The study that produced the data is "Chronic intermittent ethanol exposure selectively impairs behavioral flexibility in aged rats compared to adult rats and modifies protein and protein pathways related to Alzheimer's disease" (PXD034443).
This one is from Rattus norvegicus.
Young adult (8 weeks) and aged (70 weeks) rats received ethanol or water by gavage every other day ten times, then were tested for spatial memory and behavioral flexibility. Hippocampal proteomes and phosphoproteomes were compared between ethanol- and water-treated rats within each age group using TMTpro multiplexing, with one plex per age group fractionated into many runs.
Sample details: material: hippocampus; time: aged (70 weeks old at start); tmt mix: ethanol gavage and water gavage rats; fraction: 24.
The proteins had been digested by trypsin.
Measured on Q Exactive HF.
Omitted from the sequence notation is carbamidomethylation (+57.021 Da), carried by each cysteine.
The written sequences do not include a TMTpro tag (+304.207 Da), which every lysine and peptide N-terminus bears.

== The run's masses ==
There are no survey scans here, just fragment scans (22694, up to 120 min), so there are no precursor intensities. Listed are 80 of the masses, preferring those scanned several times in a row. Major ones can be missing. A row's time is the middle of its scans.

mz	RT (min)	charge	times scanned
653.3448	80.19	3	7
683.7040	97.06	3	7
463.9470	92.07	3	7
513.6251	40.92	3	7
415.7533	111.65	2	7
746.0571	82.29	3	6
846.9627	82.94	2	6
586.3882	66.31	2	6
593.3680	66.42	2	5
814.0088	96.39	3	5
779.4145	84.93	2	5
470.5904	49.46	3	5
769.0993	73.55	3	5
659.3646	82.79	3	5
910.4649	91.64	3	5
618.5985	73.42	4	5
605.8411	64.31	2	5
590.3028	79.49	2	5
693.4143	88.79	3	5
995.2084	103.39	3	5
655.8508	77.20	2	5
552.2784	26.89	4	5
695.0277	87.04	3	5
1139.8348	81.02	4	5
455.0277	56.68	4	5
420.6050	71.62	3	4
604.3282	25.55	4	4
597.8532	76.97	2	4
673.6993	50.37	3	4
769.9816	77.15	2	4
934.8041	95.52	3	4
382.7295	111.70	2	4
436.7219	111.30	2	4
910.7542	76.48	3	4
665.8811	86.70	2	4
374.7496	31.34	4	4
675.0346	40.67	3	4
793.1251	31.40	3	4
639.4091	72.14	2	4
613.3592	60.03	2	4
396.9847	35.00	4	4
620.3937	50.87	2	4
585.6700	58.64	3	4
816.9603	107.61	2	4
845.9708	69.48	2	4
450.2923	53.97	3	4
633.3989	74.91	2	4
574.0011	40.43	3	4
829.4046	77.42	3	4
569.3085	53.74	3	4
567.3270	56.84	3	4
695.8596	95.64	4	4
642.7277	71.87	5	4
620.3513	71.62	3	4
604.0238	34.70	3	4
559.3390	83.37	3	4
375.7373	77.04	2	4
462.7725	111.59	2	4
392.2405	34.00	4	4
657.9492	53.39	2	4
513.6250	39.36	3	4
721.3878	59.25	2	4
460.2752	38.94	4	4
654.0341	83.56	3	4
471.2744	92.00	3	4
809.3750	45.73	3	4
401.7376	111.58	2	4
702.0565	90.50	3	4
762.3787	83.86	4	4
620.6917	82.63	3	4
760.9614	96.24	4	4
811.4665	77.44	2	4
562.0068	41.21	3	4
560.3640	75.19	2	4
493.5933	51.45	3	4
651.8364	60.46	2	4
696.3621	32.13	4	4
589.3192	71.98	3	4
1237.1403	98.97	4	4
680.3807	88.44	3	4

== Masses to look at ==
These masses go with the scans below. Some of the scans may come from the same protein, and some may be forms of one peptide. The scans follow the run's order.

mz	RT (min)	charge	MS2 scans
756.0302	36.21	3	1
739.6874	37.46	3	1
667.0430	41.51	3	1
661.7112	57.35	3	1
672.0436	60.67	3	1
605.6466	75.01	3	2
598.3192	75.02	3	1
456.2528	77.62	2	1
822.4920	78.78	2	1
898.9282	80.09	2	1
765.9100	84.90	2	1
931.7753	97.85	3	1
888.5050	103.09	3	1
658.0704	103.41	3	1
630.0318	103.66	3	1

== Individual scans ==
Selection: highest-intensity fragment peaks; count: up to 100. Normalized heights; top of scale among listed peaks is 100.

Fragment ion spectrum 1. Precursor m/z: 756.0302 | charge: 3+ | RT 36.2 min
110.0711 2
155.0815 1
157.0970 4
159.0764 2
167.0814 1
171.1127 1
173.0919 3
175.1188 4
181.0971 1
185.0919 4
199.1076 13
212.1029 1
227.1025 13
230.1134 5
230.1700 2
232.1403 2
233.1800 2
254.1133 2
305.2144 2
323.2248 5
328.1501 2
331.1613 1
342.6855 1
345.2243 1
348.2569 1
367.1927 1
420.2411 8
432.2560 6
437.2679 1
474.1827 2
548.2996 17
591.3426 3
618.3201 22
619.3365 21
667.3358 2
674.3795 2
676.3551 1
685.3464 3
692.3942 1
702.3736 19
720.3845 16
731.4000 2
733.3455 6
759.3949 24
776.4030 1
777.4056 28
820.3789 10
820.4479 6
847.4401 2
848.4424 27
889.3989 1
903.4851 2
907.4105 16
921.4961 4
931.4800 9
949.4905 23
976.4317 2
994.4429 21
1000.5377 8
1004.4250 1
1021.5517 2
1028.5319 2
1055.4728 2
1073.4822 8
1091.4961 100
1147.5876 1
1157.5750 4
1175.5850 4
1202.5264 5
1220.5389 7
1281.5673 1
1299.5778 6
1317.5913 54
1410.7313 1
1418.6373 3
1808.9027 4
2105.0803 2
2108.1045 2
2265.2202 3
Marked peaks: 175.1188 -> y1 | 232.1403 -> y2 | 345.2243 -> y3 | 432.2560 -> y4 | 618.3201 -> y6 | 733.3455 -> y7 | 820.3789 -> y8 | 907.4105 -> y9 | 994.4429 -> y10 | 1091.4961 -> y11 | 1220.5389 -> y12 | 1317.5913 -> y13 | 1418.6373 -> y14 | 420.2411 -> b1 | 548.2996 -> b2 | 619.3365 -> b3 | 720.3845 -> b4 | 777.4056 -> b5 | 848.4424 -> b6 | 949.4905 -> b7 | 1175.5850 -> b9 | 889.3989 -> y9-H2O | 976.4317 -> y10-H2O | 1073.4822 -> y11-H2O | 1202.5264 -> y12-H2O | 1299.5778 -> y13-H2O | 702.3736 -> b4-H2O | 759.3949 -> b5-H2O | 931.4800 -> b7-H2O | 1028.5319 -> b8-H2O | 1157.5750 -> b9-H2O | 591.3426 -> a3 | 692.3942 -> a4 | 820.4479 -> a6 | 921.4961 -> a7 | 1147.5876 -> a9 | 155.0815 -> AT-H2O internal | 157.0970 -> PS-CO internal | 159.0764 -> TG internal | 167.0814 -> PS-H2O internal | 171.1127 -> LG internal | 173.0919 -> AT internal | 181.0971 -> TP-H2O internal | 185.0919 -> PS internal | 199.1076 -> TP internal | 212.1029 -> ATG-H2O internal | 227.1025 -> PE internal | 230.1134 -> ATG internal | 328.1501 -> TPE internal | 331.1613 -> TGAT internal | 474.1827 -> PSSSN(deam) internal | 305.2144 -> tag ion
Best hit: DQATGATPEPSSSN(deam)GESLGR [very strong]

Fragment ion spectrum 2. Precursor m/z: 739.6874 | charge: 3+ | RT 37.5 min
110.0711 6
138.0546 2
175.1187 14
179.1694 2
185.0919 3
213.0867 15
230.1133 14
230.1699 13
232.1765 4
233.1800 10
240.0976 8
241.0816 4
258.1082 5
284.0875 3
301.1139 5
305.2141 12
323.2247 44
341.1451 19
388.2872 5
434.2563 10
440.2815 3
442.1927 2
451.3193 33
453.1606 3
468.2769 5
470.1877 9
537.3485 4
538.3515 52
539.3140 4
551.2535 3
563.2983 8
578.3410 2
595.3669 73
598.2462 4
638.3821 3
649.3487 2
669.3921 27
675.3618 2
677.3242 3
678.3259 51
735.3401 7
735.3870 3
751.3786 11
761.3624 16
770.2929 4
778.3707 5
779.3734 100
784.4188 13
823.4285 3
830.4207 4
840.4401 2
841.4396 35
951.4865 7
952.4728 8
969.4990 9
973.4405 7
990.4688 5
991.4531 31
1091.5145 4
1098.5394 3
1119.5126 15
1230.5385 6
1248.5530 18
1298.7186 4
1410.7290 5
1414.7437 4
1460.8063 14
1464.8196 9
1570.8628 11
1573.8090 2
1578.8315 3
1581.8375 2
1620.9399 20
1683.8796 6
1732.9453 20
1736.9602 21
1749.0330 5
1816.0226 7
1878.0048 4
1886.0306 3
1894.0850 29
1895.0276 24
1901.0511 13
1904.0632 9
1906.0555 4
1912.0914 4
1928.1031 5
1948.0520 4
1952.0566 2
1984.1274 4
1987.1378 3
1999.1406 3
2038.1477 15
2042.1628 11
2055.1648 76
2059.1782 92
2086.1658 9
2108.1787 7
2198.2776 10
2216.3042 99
Marked peaks: 451.3193 -> y1 | 538.3515 -> y2 | 669.3921 -> y3 | 784.4188 -> y4 | 841.4396 -> y5 | 969.4990 -> y6 | 1098.5394 -> y7 | 434.2563 -> b1 | 563.2983 -> b2 | 678.3259 -> b3 | 779.3734 -> b4 | 991.4531 -> b6 | 1119.5126 -> b7 | 1248.5530 -> b8 | 823.4285 -> y5-H2O | 951.4865 -> y6-H2O | 952.4728 -> y6-NH3 | 761.3624 -> b4-H2O | 973.4405 -> b6-H2O | 1230.5385 -> b8-H2O | 751.3786 -> a4 | 1091.5145 -> a7 | 301.1139 -> QGD internal | 341.1451 -> PDQ internal | 442.1927 -> TPDQ internal | 470.1877 -> PDQE internal | 598.2462 -> PDQEQ internal | 305.2141 -> tag ion
Best hit: EEDTPDQEQGDMSK [very strong]

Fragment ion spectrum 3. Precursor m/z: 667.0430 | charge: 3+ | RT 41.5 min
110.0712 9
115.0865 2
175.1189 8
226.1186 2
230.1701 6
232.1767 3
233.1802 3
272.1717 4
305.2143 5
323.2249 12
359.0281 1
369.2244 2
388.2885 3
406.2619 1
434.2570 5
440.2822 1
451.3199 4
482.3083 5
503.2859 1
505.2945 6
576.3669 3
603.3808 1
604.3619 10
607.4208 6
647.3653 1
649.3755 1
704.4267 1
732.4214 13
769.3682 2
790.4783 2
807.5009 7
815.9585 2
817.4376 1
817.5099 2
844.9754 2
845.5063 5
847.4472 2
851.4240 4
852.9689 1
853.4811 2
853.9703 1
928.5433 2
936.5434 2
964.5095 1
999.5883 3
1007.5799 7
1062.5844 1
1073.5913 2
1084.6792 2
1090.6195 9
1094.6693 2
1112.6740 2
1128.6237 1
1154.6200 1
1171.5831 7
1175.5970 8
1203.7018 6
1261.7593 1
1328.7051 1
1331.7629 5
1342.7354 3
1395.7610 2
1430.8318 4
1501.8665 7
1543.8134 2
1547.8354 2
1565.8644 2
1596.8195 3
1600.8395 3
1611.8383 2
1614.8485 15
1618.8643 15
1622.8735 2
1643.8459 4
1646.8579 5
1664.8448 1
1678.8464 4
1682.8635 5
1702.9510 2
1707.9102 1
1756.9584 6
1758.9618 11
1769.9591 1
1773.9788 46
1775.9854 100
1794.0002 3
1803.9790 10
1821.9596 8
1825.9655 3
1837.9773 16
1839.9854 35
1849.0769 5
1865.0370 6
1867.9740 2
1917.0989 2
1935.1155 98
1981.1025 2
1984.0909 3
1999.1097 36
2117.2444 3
Marked peaks: 175.1189 -> y1 | 607.4208 -> y2 | 807.5009 -> y4 | 936.5434 -> y5 | 1007.5799 -> y6 | 1154.6200 -> y7 | 1395.7610 -> y9 | 1565.8644 -> y11 | 434.2570 -> b1 | 505.2945 -> b2 | 604.3619 -> b3 | 732.4214 -> b4 | 845.5063 -> b5 | 790.4783 -> y4-NH3 | 1090.6195 -> y7-CH4SO | 1203.7018 -> y8-CH4SO | 1331.7629 -> y9-CH4SO | 1430.8318 -> y10-CH4SO | 1501.8665 -> y11-CH4SO | 928.5433 -> b6-CH4SO | 1128.6237 -> b8-CH4SO | 1175.5970 -> b8-NH3 | 1328.7051 -> b10-CH4SO | 406.2619 -> a1 | 576.3669 -> a3 | 704.4267 -> a4 | 817.5099 -> a5 | 1999.1097 -> p | 305.2143 -> tag ion
Best hit: EAVQLM(ox)AEAEKR [strong]

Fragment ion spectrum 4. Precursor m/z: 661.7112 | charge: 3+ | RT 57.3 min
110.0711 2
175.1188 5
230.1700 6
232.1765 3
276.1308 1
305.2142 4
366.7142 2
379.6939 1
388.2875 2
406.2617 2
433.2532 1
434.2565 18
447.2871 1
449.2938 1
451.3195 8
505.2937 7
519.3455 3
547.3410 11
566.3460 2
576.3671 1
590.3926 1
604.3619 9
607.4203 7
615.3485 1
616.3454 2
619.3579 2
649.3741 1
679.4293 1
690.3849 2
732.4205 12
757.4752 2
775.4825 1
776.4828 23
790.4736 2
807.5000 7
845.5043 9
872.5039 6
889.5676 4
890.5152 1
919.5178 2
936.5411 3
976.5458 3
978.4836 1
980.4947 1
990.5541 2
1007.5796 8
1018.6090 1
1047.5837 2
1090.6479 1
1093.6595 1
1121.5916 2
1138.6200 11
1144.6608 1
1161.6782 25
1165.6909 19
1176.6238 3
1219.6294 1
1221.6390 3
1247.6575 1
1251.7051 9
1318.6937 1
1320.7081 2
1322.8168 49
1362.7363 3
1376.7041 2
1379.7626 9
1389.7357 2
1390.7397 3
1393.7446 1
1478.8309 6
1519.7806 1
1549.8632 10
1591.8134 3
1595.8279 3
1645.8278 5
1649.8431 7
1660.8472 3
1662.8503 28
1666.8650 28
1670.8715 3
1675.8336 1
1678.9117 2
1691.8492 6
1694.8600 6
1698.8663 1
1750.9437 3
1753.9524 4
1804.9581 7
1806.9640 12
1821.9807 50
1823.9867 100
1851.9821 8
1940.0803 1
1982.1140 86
Against scan 3, this peptide measures about 16.00 Da lighter. Shared peaks include that scan's b3, b4, b5, y1, y2, y4, y5 and y6. Shifted by that mass: that scan's y7 to 1138.6200, y9 to 1379.7626, y11 to 1549.8632.
Marked peaks: 175.1188 -> y1 | 607.4203 -> y2 | 807.5000 -> y4 | 936.5411 -> y5 | 1007.5796 -> y6 | 1138.6200 -> y7 | 1251.7051 -> y8 | 1379.7626 -> y9 | 690.3849 -> y9 2+ | 1478.8309 -> y10 | 1549.8632 -> y11 | 434.2565 -> b1 | 505.2937 -> b2 | 604.3619 -> b3 | 732.4205 -> b4 | 845.5043 -> b5 | 976.5458 -> b6 | 1047.5837 -> b7 | 1176.6238 -> b8 | 1247.6575 -> b9 | 1376.7041 -> b10 | 590.3926 -> y2-NH3 | 790.4736 -> y4-NH3 | 919.5178 -> y5-NH3 | 990.5541 -> y6-NH3 | 1121.5916 -> y7-NH3 | 1362.7363 -> y9-NH3 | 406.2617 -> a1 | 576.3671 -> a3 | 305.2142 -> tag ion
Best hit: EAVQLMAEAEKR [very strong]

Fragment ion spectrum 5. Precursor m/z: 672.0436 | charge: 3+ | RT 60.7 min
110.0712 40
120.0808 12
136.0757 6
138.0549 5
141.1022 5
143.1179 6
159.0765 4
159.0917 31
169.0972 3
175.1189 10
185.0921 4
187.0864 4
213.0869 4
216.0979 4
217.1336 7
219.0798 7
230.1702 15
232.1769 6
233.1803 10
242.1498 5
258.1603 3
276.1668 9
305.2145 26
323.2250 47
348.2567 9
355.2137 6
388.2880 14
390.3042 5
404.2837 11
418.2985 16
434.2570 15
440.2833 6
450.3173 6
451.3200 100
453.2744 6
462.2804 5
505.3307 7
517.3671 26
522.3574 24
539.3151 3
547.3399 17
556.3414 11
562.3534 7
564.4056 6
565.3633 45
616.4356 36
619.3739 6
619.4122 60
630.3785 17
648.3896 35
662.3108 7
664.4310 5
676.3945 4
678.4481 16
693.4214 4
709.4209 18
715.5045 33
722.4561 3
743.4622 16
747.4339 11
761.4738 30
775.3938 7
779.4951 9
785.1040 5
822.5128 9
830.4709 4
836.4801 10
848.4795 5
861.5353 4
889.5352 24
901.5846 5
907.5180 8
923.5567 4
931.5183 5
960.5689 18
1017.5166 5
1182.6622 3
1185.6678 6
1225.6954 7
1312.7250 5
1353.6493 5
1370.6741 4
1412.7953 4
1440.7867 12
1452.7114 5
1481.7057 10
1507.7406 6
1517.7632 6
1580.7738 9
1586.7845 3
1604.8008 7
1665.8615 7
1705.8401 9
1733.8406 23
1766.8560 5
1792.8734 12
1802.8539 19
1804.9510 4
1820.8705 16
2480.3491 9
Marked peaks: 451.3200 -> y1 | 565.3633 -> y2 | 664.4310 -> y3 | 836.4801 -> y5 | 907.5180 -> y6 | 434.2570 -> b1 | 547.3399 -> b2 | 648.3896 -> b3 | 761.4738 -> b4 | 889.5352 -> b5 | 960.5689 -> b6 | 630.3785 -> b3-H2O | 743.4622 -> b4-H2O | 861.5353 -> a5 | 305.2145 -> tag ion
Best hit: ELTLQAM(ox)ADGVNK [very strong]

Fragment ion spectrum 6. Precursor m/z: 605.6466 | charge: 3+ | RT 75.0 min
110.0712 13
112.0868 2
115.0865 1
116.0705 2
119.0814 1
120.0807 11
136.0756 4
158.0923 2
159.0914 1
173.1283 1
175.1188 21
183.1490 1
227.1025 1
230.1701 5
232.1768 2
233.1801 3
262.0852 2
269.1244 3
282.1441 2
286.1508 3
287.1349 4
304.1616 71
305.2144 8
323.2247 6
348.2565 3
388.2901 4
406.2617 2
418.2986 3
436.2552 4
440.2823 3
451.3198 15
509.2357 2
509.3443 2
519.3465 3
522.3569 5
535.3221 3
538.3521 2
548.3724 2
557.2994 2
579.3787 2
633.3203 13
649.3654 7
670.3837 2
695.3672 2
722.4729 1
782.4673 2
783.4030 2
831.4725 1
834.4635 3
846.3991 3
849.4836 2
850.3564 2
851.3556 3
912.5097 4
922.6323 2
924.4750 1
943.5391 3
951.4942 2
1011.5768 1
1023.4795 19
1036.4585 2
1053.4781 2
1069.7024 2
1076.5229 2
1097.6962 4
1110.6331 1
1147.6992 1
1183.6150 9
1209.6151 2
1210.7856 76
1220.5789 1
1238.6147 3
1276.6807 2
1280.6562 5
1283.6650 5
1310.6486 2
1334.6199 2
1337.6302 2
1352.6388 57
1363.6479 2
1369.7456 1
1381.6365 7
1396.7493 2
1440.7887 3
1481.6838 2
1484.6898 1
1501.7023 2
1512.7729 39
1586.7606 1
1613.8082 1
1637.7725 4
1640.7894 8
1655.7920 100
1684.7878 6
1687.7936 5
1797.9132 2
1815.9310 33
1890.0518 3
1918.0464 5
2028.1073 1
Marked peaks: 175.1188 -> y1 | 304.1616 -> y2 | 633.3203 -> y5 | 1053.4781 -> y9 | 436.2552 -> b1 | 535.3221 -> b2 | 649.3654 -> b3 | 849.4836 -> b5 | 1283.6650 -> b9 | 1396.7493 -> b10 | 158.0923 -> y1-NH3 | 286.1508 -> y2-H2O | 287.1349 -> y2-NH3 | 850.3564 -> y7-NH3 | 1036.4585 -> y9-NH3 | 831.4725 -> b5-H2O | 112.0868 -> R-NH3 immonium | 305.2144 -> tag ion
Best hit: MVNLSVPDTIDER plus a sodium ion in place of a proton (+21.982 Da), site not determined [strong]

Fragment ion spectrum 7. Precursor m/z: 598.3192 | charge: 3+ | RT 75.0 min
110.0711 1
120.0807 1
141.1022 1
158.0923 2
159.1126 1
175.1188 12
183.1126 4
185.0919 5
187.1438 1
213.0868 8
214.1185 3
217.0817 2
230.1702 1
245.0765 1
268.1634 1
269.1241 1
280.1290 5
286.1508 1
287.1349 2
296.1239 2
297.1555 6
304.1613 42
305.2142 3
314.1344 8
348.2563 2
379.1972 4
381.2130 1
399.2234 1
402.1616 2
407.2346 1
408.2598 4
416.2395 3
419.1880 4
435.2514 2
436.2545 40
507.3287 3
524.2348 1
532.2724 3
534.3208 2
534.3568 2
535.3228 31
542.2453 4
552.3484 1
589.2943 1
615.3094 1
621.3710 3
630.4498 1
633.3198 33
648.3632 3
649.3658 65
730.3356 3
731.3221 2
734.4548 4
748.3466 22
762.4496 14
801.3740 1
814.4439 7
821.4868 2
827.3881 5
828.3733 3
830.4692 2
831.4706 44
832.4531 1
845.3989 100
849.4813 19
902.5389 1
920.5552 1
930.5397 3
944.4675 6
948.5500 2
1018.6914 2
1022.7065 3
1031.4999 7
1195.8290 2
Against scan 6, this peptide measures about 21.98 Da lighter. Shared peaks include that scan's b1, b2, b3, b5, y1, y2 and y5. Shifted by that mass: that scan's y9 to 1031.4999.
Marked peaks: 175.1188 -> y1 | 304.1613 -> y2 | 419.1880 -> y3 | 532.2724 -> y4 | 633.3198 -> y5 | 748.3466 -> y6 | 845.3989 -> y7 | 944.4675 -> y8 | 1031.4999 -> y9 | 436.2545 -> b1 | 535.3228 -> b2 | 649.3658 -> b3 | 762.4496 -> b4 | 849.4813 -> b5 | 948.5500 -> b6 | 158.0923 -> y1-NH3 | 286.1508 -> y2-H2O | 287.1349 -> y2-NH3 | 402.1616 -> y3-NH3 | 615.3094 -> y5-H2O | 730.3356 -> y6-H2O | 731.3221 -> y6-NH3 | 827.3881 -> y7-H2O | 828.3733 -> y7-NH3 | 831.4706 -> b5-H2O | 832.4531 -> b5-NH3 | 930.5397 -> b6-H2O | 408.2598 -> a1 | 507.3287 -> a2 | 621.3710 -> a3 | 734.4548 -> a4 | 821.4868 -> a5 | 920.5552 -> a6 | 185.0919 -> PD-CO internal | 213.0868 -> PD internal | 214.1185 -> VN internal | 217.0817 -> DT internal | 245.0765 -> DE internal | 296.1239 -> PDT-H2O internal | 314.1344 -> PDT internal | 542.2453 -> PDTID internal | 305.2142 -> tag ion
Best hit: MVNLSVPDTIDER [very strong]

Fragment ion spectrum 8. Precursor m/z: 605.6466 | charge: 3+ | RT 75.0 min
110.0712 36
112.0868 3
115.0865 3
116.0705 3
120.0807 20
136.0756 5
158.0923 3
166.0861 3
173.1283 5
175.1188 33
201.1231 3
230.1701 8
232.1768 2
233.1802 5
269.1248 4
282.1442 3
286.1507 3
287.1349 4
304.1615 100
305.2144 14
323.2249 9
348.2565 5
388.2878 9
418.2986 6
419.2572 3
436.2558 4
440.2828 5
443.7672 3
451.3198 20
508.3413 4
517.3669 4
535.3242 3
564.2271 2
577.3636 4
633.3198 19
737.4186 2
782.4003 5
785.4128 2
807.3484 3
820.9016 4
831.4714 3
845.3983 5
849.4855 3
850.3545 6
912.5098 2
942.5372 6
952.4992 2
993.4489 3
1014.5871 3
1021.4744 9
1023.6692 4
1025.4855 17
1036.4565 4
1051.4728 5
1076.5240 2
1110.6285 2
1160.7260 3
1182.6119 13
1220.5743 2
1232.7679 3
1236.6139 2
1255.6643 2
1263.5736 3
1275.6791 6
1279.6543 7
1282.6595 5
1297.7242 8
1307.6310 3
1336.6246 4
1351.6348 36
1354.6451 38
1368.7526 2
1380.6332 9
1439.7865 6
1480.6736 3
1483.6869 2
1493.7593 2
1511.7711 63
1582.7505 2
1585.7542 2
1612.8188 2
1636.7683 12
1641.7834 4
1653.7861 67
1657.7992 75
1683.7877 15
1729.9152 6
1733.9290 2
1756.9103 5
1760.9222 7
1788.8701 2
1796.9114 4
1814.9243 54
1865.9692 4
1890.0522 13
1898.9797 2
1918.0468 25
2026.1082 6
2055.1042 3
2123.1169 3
The same precursor as scan 6 and at about the same time. The peaks in common include that scan's b1, b2, b5, y1, y2 and y5.
Marked peaks: 175.1188 -> y1 | 304.1615 -> y2 | 633.3198 -> y5 | 436.2558 -> b1 | 535.3242 -> b2 | 849.4855 -> b5 | 1182.6119 -> b8 | 1511.7711 -> b11 | 158.0923 -> y1-NH3 | 286.1507 -> y2-H2O | 287.1349 -> y2-NH3 | 850.3545 -> y7-NH3 | 1036.4565 -> y9-NH3 | 1263.5736 -> y11-NH3 | 831.4714 -> b5-H2O | 1493.7593 -> b11-H2O | 1814.9243 -> p | 564.2271 -> PD(na)TID internal | 112.0868 -> R-NH3 immonium | 305.2144 -> tag ion
Best hit: MVNLSVPDTIDER plus a sodium ion in place of a proton (+21.982 Da), site not determined [strong]

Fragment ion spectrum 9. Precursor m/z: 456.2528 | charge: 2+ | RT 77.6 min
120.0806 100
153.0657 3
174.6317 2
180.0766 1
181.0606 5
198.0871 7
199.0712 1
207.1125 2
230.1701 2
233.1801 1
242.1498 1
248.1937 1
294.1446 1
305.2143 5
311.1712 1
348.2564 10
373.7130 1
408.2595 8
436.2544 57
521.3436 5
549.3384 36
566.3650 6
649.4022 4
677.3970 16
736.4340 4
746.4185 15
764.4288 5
Marked peaks: -
Best hit: unassigned

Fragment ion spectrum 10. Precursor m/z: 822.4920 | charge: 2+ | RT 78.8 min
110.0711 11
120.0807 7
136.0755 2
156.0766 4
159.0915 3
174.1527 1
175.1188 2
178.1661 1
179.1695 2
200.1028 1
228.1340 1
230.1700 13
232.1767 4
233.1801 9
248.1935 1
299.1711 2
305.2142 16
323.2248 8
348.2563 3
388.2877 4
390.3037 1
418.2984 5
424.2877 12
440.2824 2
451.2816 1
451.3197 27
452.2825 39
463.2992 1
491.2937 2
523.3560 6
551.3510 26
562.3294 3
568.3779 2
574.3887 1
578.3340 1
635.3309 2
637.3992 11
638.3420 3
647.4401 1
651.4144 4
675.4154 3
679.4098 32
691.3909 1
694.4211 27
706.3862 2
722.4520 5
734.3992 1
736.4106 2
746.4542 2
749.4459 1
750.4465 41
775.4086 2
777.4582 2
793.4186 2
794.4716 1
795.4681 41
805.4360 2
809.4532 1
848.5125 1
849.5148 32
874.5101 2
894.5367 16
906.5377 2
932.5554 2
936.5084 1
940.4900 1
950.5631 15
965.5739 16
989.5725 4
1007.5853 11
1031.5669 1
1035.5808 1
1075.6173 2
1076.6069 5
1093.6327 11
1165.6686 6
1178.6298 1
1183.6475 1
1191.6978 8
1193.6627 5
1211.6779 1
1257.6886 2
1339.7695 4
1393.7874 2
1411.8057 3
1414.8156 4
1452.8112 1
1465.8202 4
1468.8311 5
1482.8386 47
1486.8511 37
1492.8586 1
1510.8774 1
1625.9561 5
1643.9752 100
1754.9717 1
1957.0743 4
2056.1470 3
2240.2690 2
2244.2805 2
Marked peaks: 451.3197 -> y1 | 637.3992 -> y2 | 694.4211 -> y3 | 795.4681 -> y4 | 894.5367 -> y5 | 965.5739 -> y6 | 1093.6327 -> y7 | 452.2825 -> b1 | 551.3510 -> b2 | 679.4098 -> b3 | 750.4465 -> b4 | 849.5148 -> b5 | 950.5631 -> b6 | 1007.5853 -> b7 | 1193.6627 -> b8 | 777.4582 -> y4-H2O | 1075.6173 -> y7-H2O | 1076.6069 -> y7-NH3 | 932.5554 -> b6-H2O | 989.5725 -> b7-H2O | 424.2877 -> a1 | 523.3560 -> a2 | 651.4144 -> a3 | 722.4520 -> a4 | 1165.6686 -> a8 | 1643.9752 -> p | 200.1028 -> QA internal | 228.1340 -> VQ internal | 299.1711 -> VQA internal | 120.0807 -> F immonium | 159.0915 -> W immonium | 305.2142 -> tag ion
Best hit: FVQAVTGWK [very strong]

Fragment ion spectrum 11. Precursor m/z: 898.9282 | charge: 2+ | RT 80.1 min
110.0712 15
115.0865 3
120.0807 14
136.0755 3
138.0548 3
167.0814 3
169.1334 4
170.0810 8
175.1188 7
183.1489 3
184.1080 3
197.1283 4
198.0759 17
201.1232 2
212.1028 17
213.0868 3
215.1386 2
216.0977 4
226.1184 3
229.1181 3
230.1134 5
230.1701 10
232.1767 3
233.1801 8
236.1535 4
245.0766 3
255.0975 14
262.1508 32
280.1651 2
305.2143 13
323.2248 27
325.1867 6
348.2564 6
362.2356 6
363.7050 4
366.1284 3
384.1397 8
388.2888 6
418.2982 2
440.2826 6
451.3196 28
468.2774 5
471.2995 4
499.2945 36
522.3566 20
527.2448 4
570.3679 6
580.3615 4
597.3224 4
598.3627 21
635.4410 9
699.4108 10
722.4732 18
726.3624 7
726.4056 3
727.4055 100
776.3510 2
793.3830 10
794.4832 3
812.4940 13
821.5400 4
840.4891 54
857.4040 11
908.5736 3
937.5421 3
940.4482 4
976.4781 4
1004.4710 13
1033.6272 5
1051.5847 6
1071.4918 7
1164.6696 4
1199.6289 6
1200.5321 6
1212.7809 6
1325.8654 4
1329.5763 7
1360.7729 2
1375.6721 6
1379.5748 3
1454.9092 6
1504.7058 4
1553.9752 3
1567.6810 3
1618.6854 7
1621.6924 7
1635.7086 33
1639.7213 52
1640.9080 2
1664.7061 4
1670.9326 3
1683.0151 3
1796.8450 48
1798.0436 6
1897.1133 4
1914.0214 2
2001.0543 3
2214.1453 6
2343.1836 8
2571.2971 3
Marked peaks: 175.1188 -> y1 | 262.1508 -> y2 | 793.3830 -> y7 | 940.4482 -> y8 | 1071.4918 -> y9 | 1200.5321 -> y10 | 1329.5763 -> y11 | 468.2774 -> b1 | 597.3224 -> b2 | 726.3624 -> b3 | 857.4040 -> b4 | 1004.4710 -> b5 | 776.3510 -> y7-NH3 | 527.2448 -> y9-H2O 2+ | 440.2826 -> a1 | 976.4781 -> a5 | 1796.8450 -> p | 120.0807 -> F immonium | 136.0755 -> Y immonium | 305.2143 -> tag ion
Best hit: YEEMFPAFTDSR [strong]

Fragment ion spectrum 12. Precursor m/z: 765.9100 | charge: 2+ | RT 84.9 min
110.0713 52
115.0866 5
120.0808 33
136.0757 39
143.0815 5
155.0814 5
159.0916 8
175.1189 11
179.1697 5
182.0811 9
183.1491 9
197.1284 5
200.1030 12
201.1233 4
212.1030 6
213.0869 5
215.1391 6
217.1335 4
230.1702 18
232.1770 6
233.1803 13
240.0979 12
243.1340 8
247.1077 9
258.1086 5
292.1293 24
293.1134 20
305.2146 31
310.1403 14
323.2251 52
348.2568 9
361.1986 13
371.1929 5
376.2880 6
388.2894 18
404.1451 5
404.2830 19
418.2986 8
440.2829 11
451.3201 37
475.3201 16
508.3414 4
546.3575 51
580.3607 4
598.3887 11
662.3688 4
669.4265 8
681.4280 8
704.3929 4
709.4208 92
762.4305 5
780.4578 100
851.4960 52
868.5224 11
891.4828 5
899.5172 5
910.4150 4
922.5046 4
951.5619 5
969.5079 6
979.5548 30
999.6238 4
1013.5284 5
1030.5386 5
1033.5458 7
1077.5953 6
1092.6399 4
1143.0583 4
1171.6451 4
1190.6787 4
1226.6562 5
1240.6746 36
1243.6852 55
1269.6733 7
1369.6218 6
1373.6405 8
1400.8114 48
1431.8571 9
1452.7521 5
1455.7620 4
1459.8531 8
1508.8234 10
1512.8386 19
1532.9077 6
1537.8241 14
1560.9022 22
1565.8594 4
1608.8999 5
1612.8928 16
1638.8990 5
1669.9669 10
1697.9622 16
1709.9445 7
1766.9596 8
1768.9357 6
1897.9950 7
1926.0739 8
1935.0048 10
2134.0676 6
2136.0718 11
Marked peaks: 182.0811 -> y1 | 310.1403 -> y2 | 404.2830 -> b1 | 475.3201 -> b2 | 546.3575 -> b3 | 709.4208 -> b4 | 780.4578 -> b5 | 851.4960 -> b6 | 979.5548 -> b7 | 1092.6399 -> b8 | 292.1293 -> y2-H2O | 293.1134 -> y2-NH3 | 376.2880 -> a1 | 681.4280 -> a4 | 951.5619 -> a7 | 371.1929 -> QLE internal | 136.0757 -> Y immonium | 305.2146 -> tag ion
Best hit: VAAYAAQLEQY [very strong]

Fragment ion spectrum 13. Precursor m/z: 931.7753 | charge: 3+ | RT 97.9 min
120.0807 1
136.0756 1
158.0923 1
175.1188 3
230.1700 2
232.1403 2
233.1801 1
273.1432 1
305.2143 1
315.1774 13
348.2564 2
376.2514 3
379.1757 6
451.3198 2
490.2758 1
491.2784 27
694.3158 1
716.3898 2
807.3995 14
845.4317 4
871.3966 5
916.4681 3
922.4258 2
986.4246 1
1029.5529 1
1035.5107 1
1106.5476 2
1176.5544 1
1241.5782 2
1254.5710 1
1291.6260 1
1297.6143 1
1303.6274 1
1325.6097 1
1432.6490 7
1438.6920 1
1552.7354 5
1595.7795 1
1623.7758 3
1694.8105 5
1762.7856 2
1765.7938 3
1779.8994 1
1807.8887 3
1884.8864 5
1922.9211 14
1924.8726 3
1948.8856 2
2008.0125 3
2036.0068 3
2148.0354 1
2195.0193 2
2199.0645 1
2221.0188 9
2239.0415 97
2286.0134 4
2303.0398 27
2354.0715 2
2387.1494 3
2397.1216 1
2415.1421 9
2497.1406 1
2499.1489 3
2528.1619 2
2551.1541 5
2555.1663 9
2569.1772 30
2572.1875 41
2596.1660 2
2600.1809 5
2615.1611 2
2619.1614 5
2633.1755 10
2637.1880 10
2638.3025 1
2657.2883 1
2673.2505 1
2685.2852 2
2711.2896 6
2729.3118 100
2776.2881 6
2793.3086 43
Marked peaks: -
Best hit: no confident match

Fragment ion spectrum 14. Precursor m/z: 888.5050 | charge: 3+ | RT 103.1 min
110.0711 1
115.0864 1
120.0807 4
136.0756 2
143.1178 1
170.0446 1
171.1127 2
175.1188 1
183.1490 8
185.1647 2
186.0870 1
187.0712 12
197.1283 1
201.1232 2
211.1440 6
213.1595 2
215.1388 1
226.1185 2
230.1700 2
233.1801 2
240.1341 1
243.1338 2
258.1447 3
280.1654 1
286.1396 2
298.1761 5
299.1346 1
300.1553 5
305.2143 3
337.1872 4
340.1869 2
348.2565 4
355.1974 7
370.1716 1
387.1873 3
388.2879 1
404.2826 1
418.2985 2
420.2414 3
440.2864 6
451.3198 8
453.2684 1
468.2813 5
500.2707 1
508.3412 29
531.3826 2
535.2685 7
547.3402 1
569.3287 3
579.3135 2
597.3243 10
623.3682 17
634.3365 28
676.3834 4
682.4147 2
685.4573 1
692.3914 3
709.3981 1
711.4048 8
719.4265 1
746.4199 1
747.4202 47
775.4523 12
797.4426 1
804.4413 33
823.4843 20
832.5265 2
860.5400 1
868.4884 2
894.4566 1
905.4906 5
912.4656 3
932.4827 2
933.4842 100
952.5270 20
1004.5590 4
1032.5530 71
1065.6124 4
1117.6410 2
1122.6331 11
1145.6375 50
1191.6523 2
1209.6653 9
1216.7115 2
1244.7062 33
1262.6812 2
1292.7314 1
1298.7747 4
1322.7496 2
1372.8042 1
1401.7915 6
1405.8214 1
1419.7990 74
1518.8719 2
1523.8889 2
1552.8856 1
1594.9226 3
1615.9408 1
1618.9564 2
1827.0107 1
Marked peaks: 451.3198 -> y1 | 508.3412 -> y2 | 623.3682 -> y3 | 823.4843 -> y5 | 952.5270 -> y6 | 1065.6124 -> y7 | 1122.6331 -> y8 | 1209.6653 -> y9 | 1322.7496 -> y10 | 1419.7990 -> y11 | 1518.8719 -> y12 | 420.2414 -> b1 | 535.2685 -> b2 | 634.3365 -> b3 | 747.4202 -> b4 | 804.4413 -> b5 | 933.4842 -> b6 | 1032.5530 -> b7 | 1145.6375 -> b8 | 1244.7062 -> b9 | 692.3914 -> y4-H2O | 1191.6523 -> y9-H2O | 1401.7915 -> y11-H2O | 719.4265 -> a4 | 905.4906 -> a6 | 1004.5590 -> a7 | 1117.6410 -> a8 | 1216.7115 -> a9 | 143.1178 -> IG-CO internal | 171.1127 -> IG internal | 183.1490 -> PL-CO internal | 185.1647 -> VI-CO internal | 187.0712 -> GE internal | 197.1283 -> VP internal | 201.1232 -> LS internal | 211.1440 -> PL internal | 213.1595 -> VI internal | 215.1388 -> IE-CO internal | 240.1341 -> LSG-H2O internal | 243.1338 -> IE internal | 258.1447 -> LSG internal | 280.1654 -> PLS-H2O internal | 286.1396 -> GEV internal | 298.1761 -> PLS internal | 300.1553 -> IGE internal | 355.1974 -> PLSG internal | 387.1873 -> SGIE internal | 468.2813 -> PLSGI internal | 597.3243 -> PLSGIE internal | 305.2143 -> tag ion
Best hit: DDVIGEVLVPLSGIELSDGK [very strong]

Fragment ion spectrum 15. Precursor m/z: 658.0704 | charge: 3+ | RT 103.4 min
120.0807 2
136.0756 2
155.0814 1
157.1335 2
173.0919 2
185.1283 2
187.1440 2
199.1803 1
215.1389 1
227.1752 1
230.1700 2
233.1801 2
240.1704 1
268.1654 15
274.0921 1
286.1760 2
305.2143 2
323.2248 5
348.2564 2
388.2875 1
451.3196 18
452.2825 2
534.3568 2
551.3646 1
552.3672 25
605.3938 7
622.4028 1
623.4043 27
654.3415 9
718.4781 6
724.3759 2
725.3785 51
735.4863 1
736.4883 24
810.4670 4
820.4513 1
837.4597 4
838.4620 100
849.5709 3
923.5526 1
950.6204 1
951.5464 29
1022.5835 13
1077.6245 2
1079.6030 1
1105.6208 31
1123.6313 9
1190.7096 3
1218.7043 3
Marked peaks: 451.3196 -> y1 | 552.3672 -> y2 | 623.4043 -> y3 | 736.4883 -> y4 | 849.5709 -> y5 | 950.6204 -> y6 | 452.2825 -> b1 | 654.3415 -> b3 | 725.3785 -> b4 | 838.4620 -> b5 | 951.5464 -> b6 | 1022.5835 -> b7 | 1123.6313 -> b8 | 534.3568 -> y2-H2O | 605.3938 -> y3-H2O | 718.4781 -> y4-H2O | 820.4513 -> b5-H2O | 1105.6208 -> b8-H2O | 1218.7043 -> b9-H2O | 810.4670 -> a5 | 923.5526 -> a6 | 155.0814 -> AT-H2O internal | 157.1335 -> AI-CO internal | 173.0919 -> AT internal | 185.1283 -> AI internal | 187.1440 -> TI-CO internal | 199.1803 -> IL-CO internal | 215.1389 -> TI internal | 227.1752 -> IL internal | 268.1654 -> LAT-H2O internal | 286.1760 -> LAT internal | 120.0807 -> F immonium | 305.2143 -> tag ion
Best hit: FSDAILATILATK [very strong]

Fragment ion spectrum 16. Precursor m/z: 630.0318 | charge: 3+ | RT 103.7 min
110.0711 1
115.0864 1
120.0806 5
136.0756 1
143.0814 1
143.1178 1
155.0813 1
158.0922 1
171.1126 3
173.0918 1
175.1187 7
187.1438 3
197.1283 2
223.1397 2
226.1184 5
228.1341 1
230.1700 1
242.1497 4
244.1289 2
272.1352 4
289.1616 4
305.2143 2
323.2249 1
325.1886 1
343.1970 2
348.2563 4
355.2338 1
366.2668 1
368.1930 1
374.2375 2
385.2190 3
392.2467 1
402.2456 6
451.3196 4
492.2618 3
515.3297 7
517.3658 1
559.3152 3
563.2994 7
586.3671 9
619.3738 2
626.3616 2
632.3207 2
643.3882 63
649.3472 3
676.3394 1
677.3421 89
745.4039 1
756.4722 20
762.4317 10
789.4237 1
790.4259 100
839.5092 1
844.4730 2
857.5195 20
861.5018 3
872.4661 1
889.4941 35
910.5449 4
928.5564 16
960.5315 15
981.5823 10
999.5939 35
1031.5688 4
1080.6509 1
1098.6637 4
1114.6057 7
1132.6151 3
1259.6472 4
Marked peaks: -
Best hit: no reliable match

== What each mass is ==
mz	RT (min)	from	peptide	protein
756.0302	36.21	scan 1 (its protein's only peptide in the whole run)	DQATGATPEPSSSN(deam)GESLGR	Pitpnm2 (rests on one peptide)
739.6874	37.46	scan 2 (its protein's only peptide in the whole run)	EEDTPDQEQGDMSK	Rabl2 (rests on one peptide)
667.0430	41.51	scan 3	EAVQLM(ox)AEAEKR	Napb
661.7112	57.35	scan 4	EAVQLMAEAEKR	Napb
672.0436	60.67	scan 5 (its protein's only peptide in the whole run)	ELTLQAM(ox)ADGVNK	Pcsk2 (rests on one peptide)
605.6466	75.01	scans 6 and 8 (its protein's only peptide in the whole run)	MVNLSVPDTIDER with a sodium ion in place of a proton (+21.982 Da); the site is not settled	Lcp1 (rests on one peptide)
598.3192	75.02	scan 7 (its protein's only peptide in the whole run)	MVNLSVPDTIDER	Lcp1 (rests on one peptide)
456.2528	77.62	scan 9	unknown	-
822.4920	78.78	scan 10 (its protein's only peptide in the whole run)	FVQAVTGWK	Agt (rests on one peptide)
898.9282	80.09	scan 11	YEEMFPAFTDSR	Napb
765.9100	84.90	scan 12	VAAYAAQLEQY	Napb
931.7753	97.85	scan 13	unknown	-
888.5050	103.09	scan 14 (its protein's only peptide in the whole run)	DDVIGEVLVPLSGIELSDGK	Syt4 (rests on one peptide)
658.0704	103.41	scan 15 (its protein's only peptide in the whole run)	FSDAILATILATK	Nprl3 (rests on one peptide)
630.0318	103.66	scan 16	unknown	-

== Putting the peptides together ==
- Scans 3, 4, 11 and 12: 3 peptides of Beta-soluble NSF attachment protein (Napb, P85969). These scans cover residues 9-20, 167-177 and 227-238 of its 297 residues.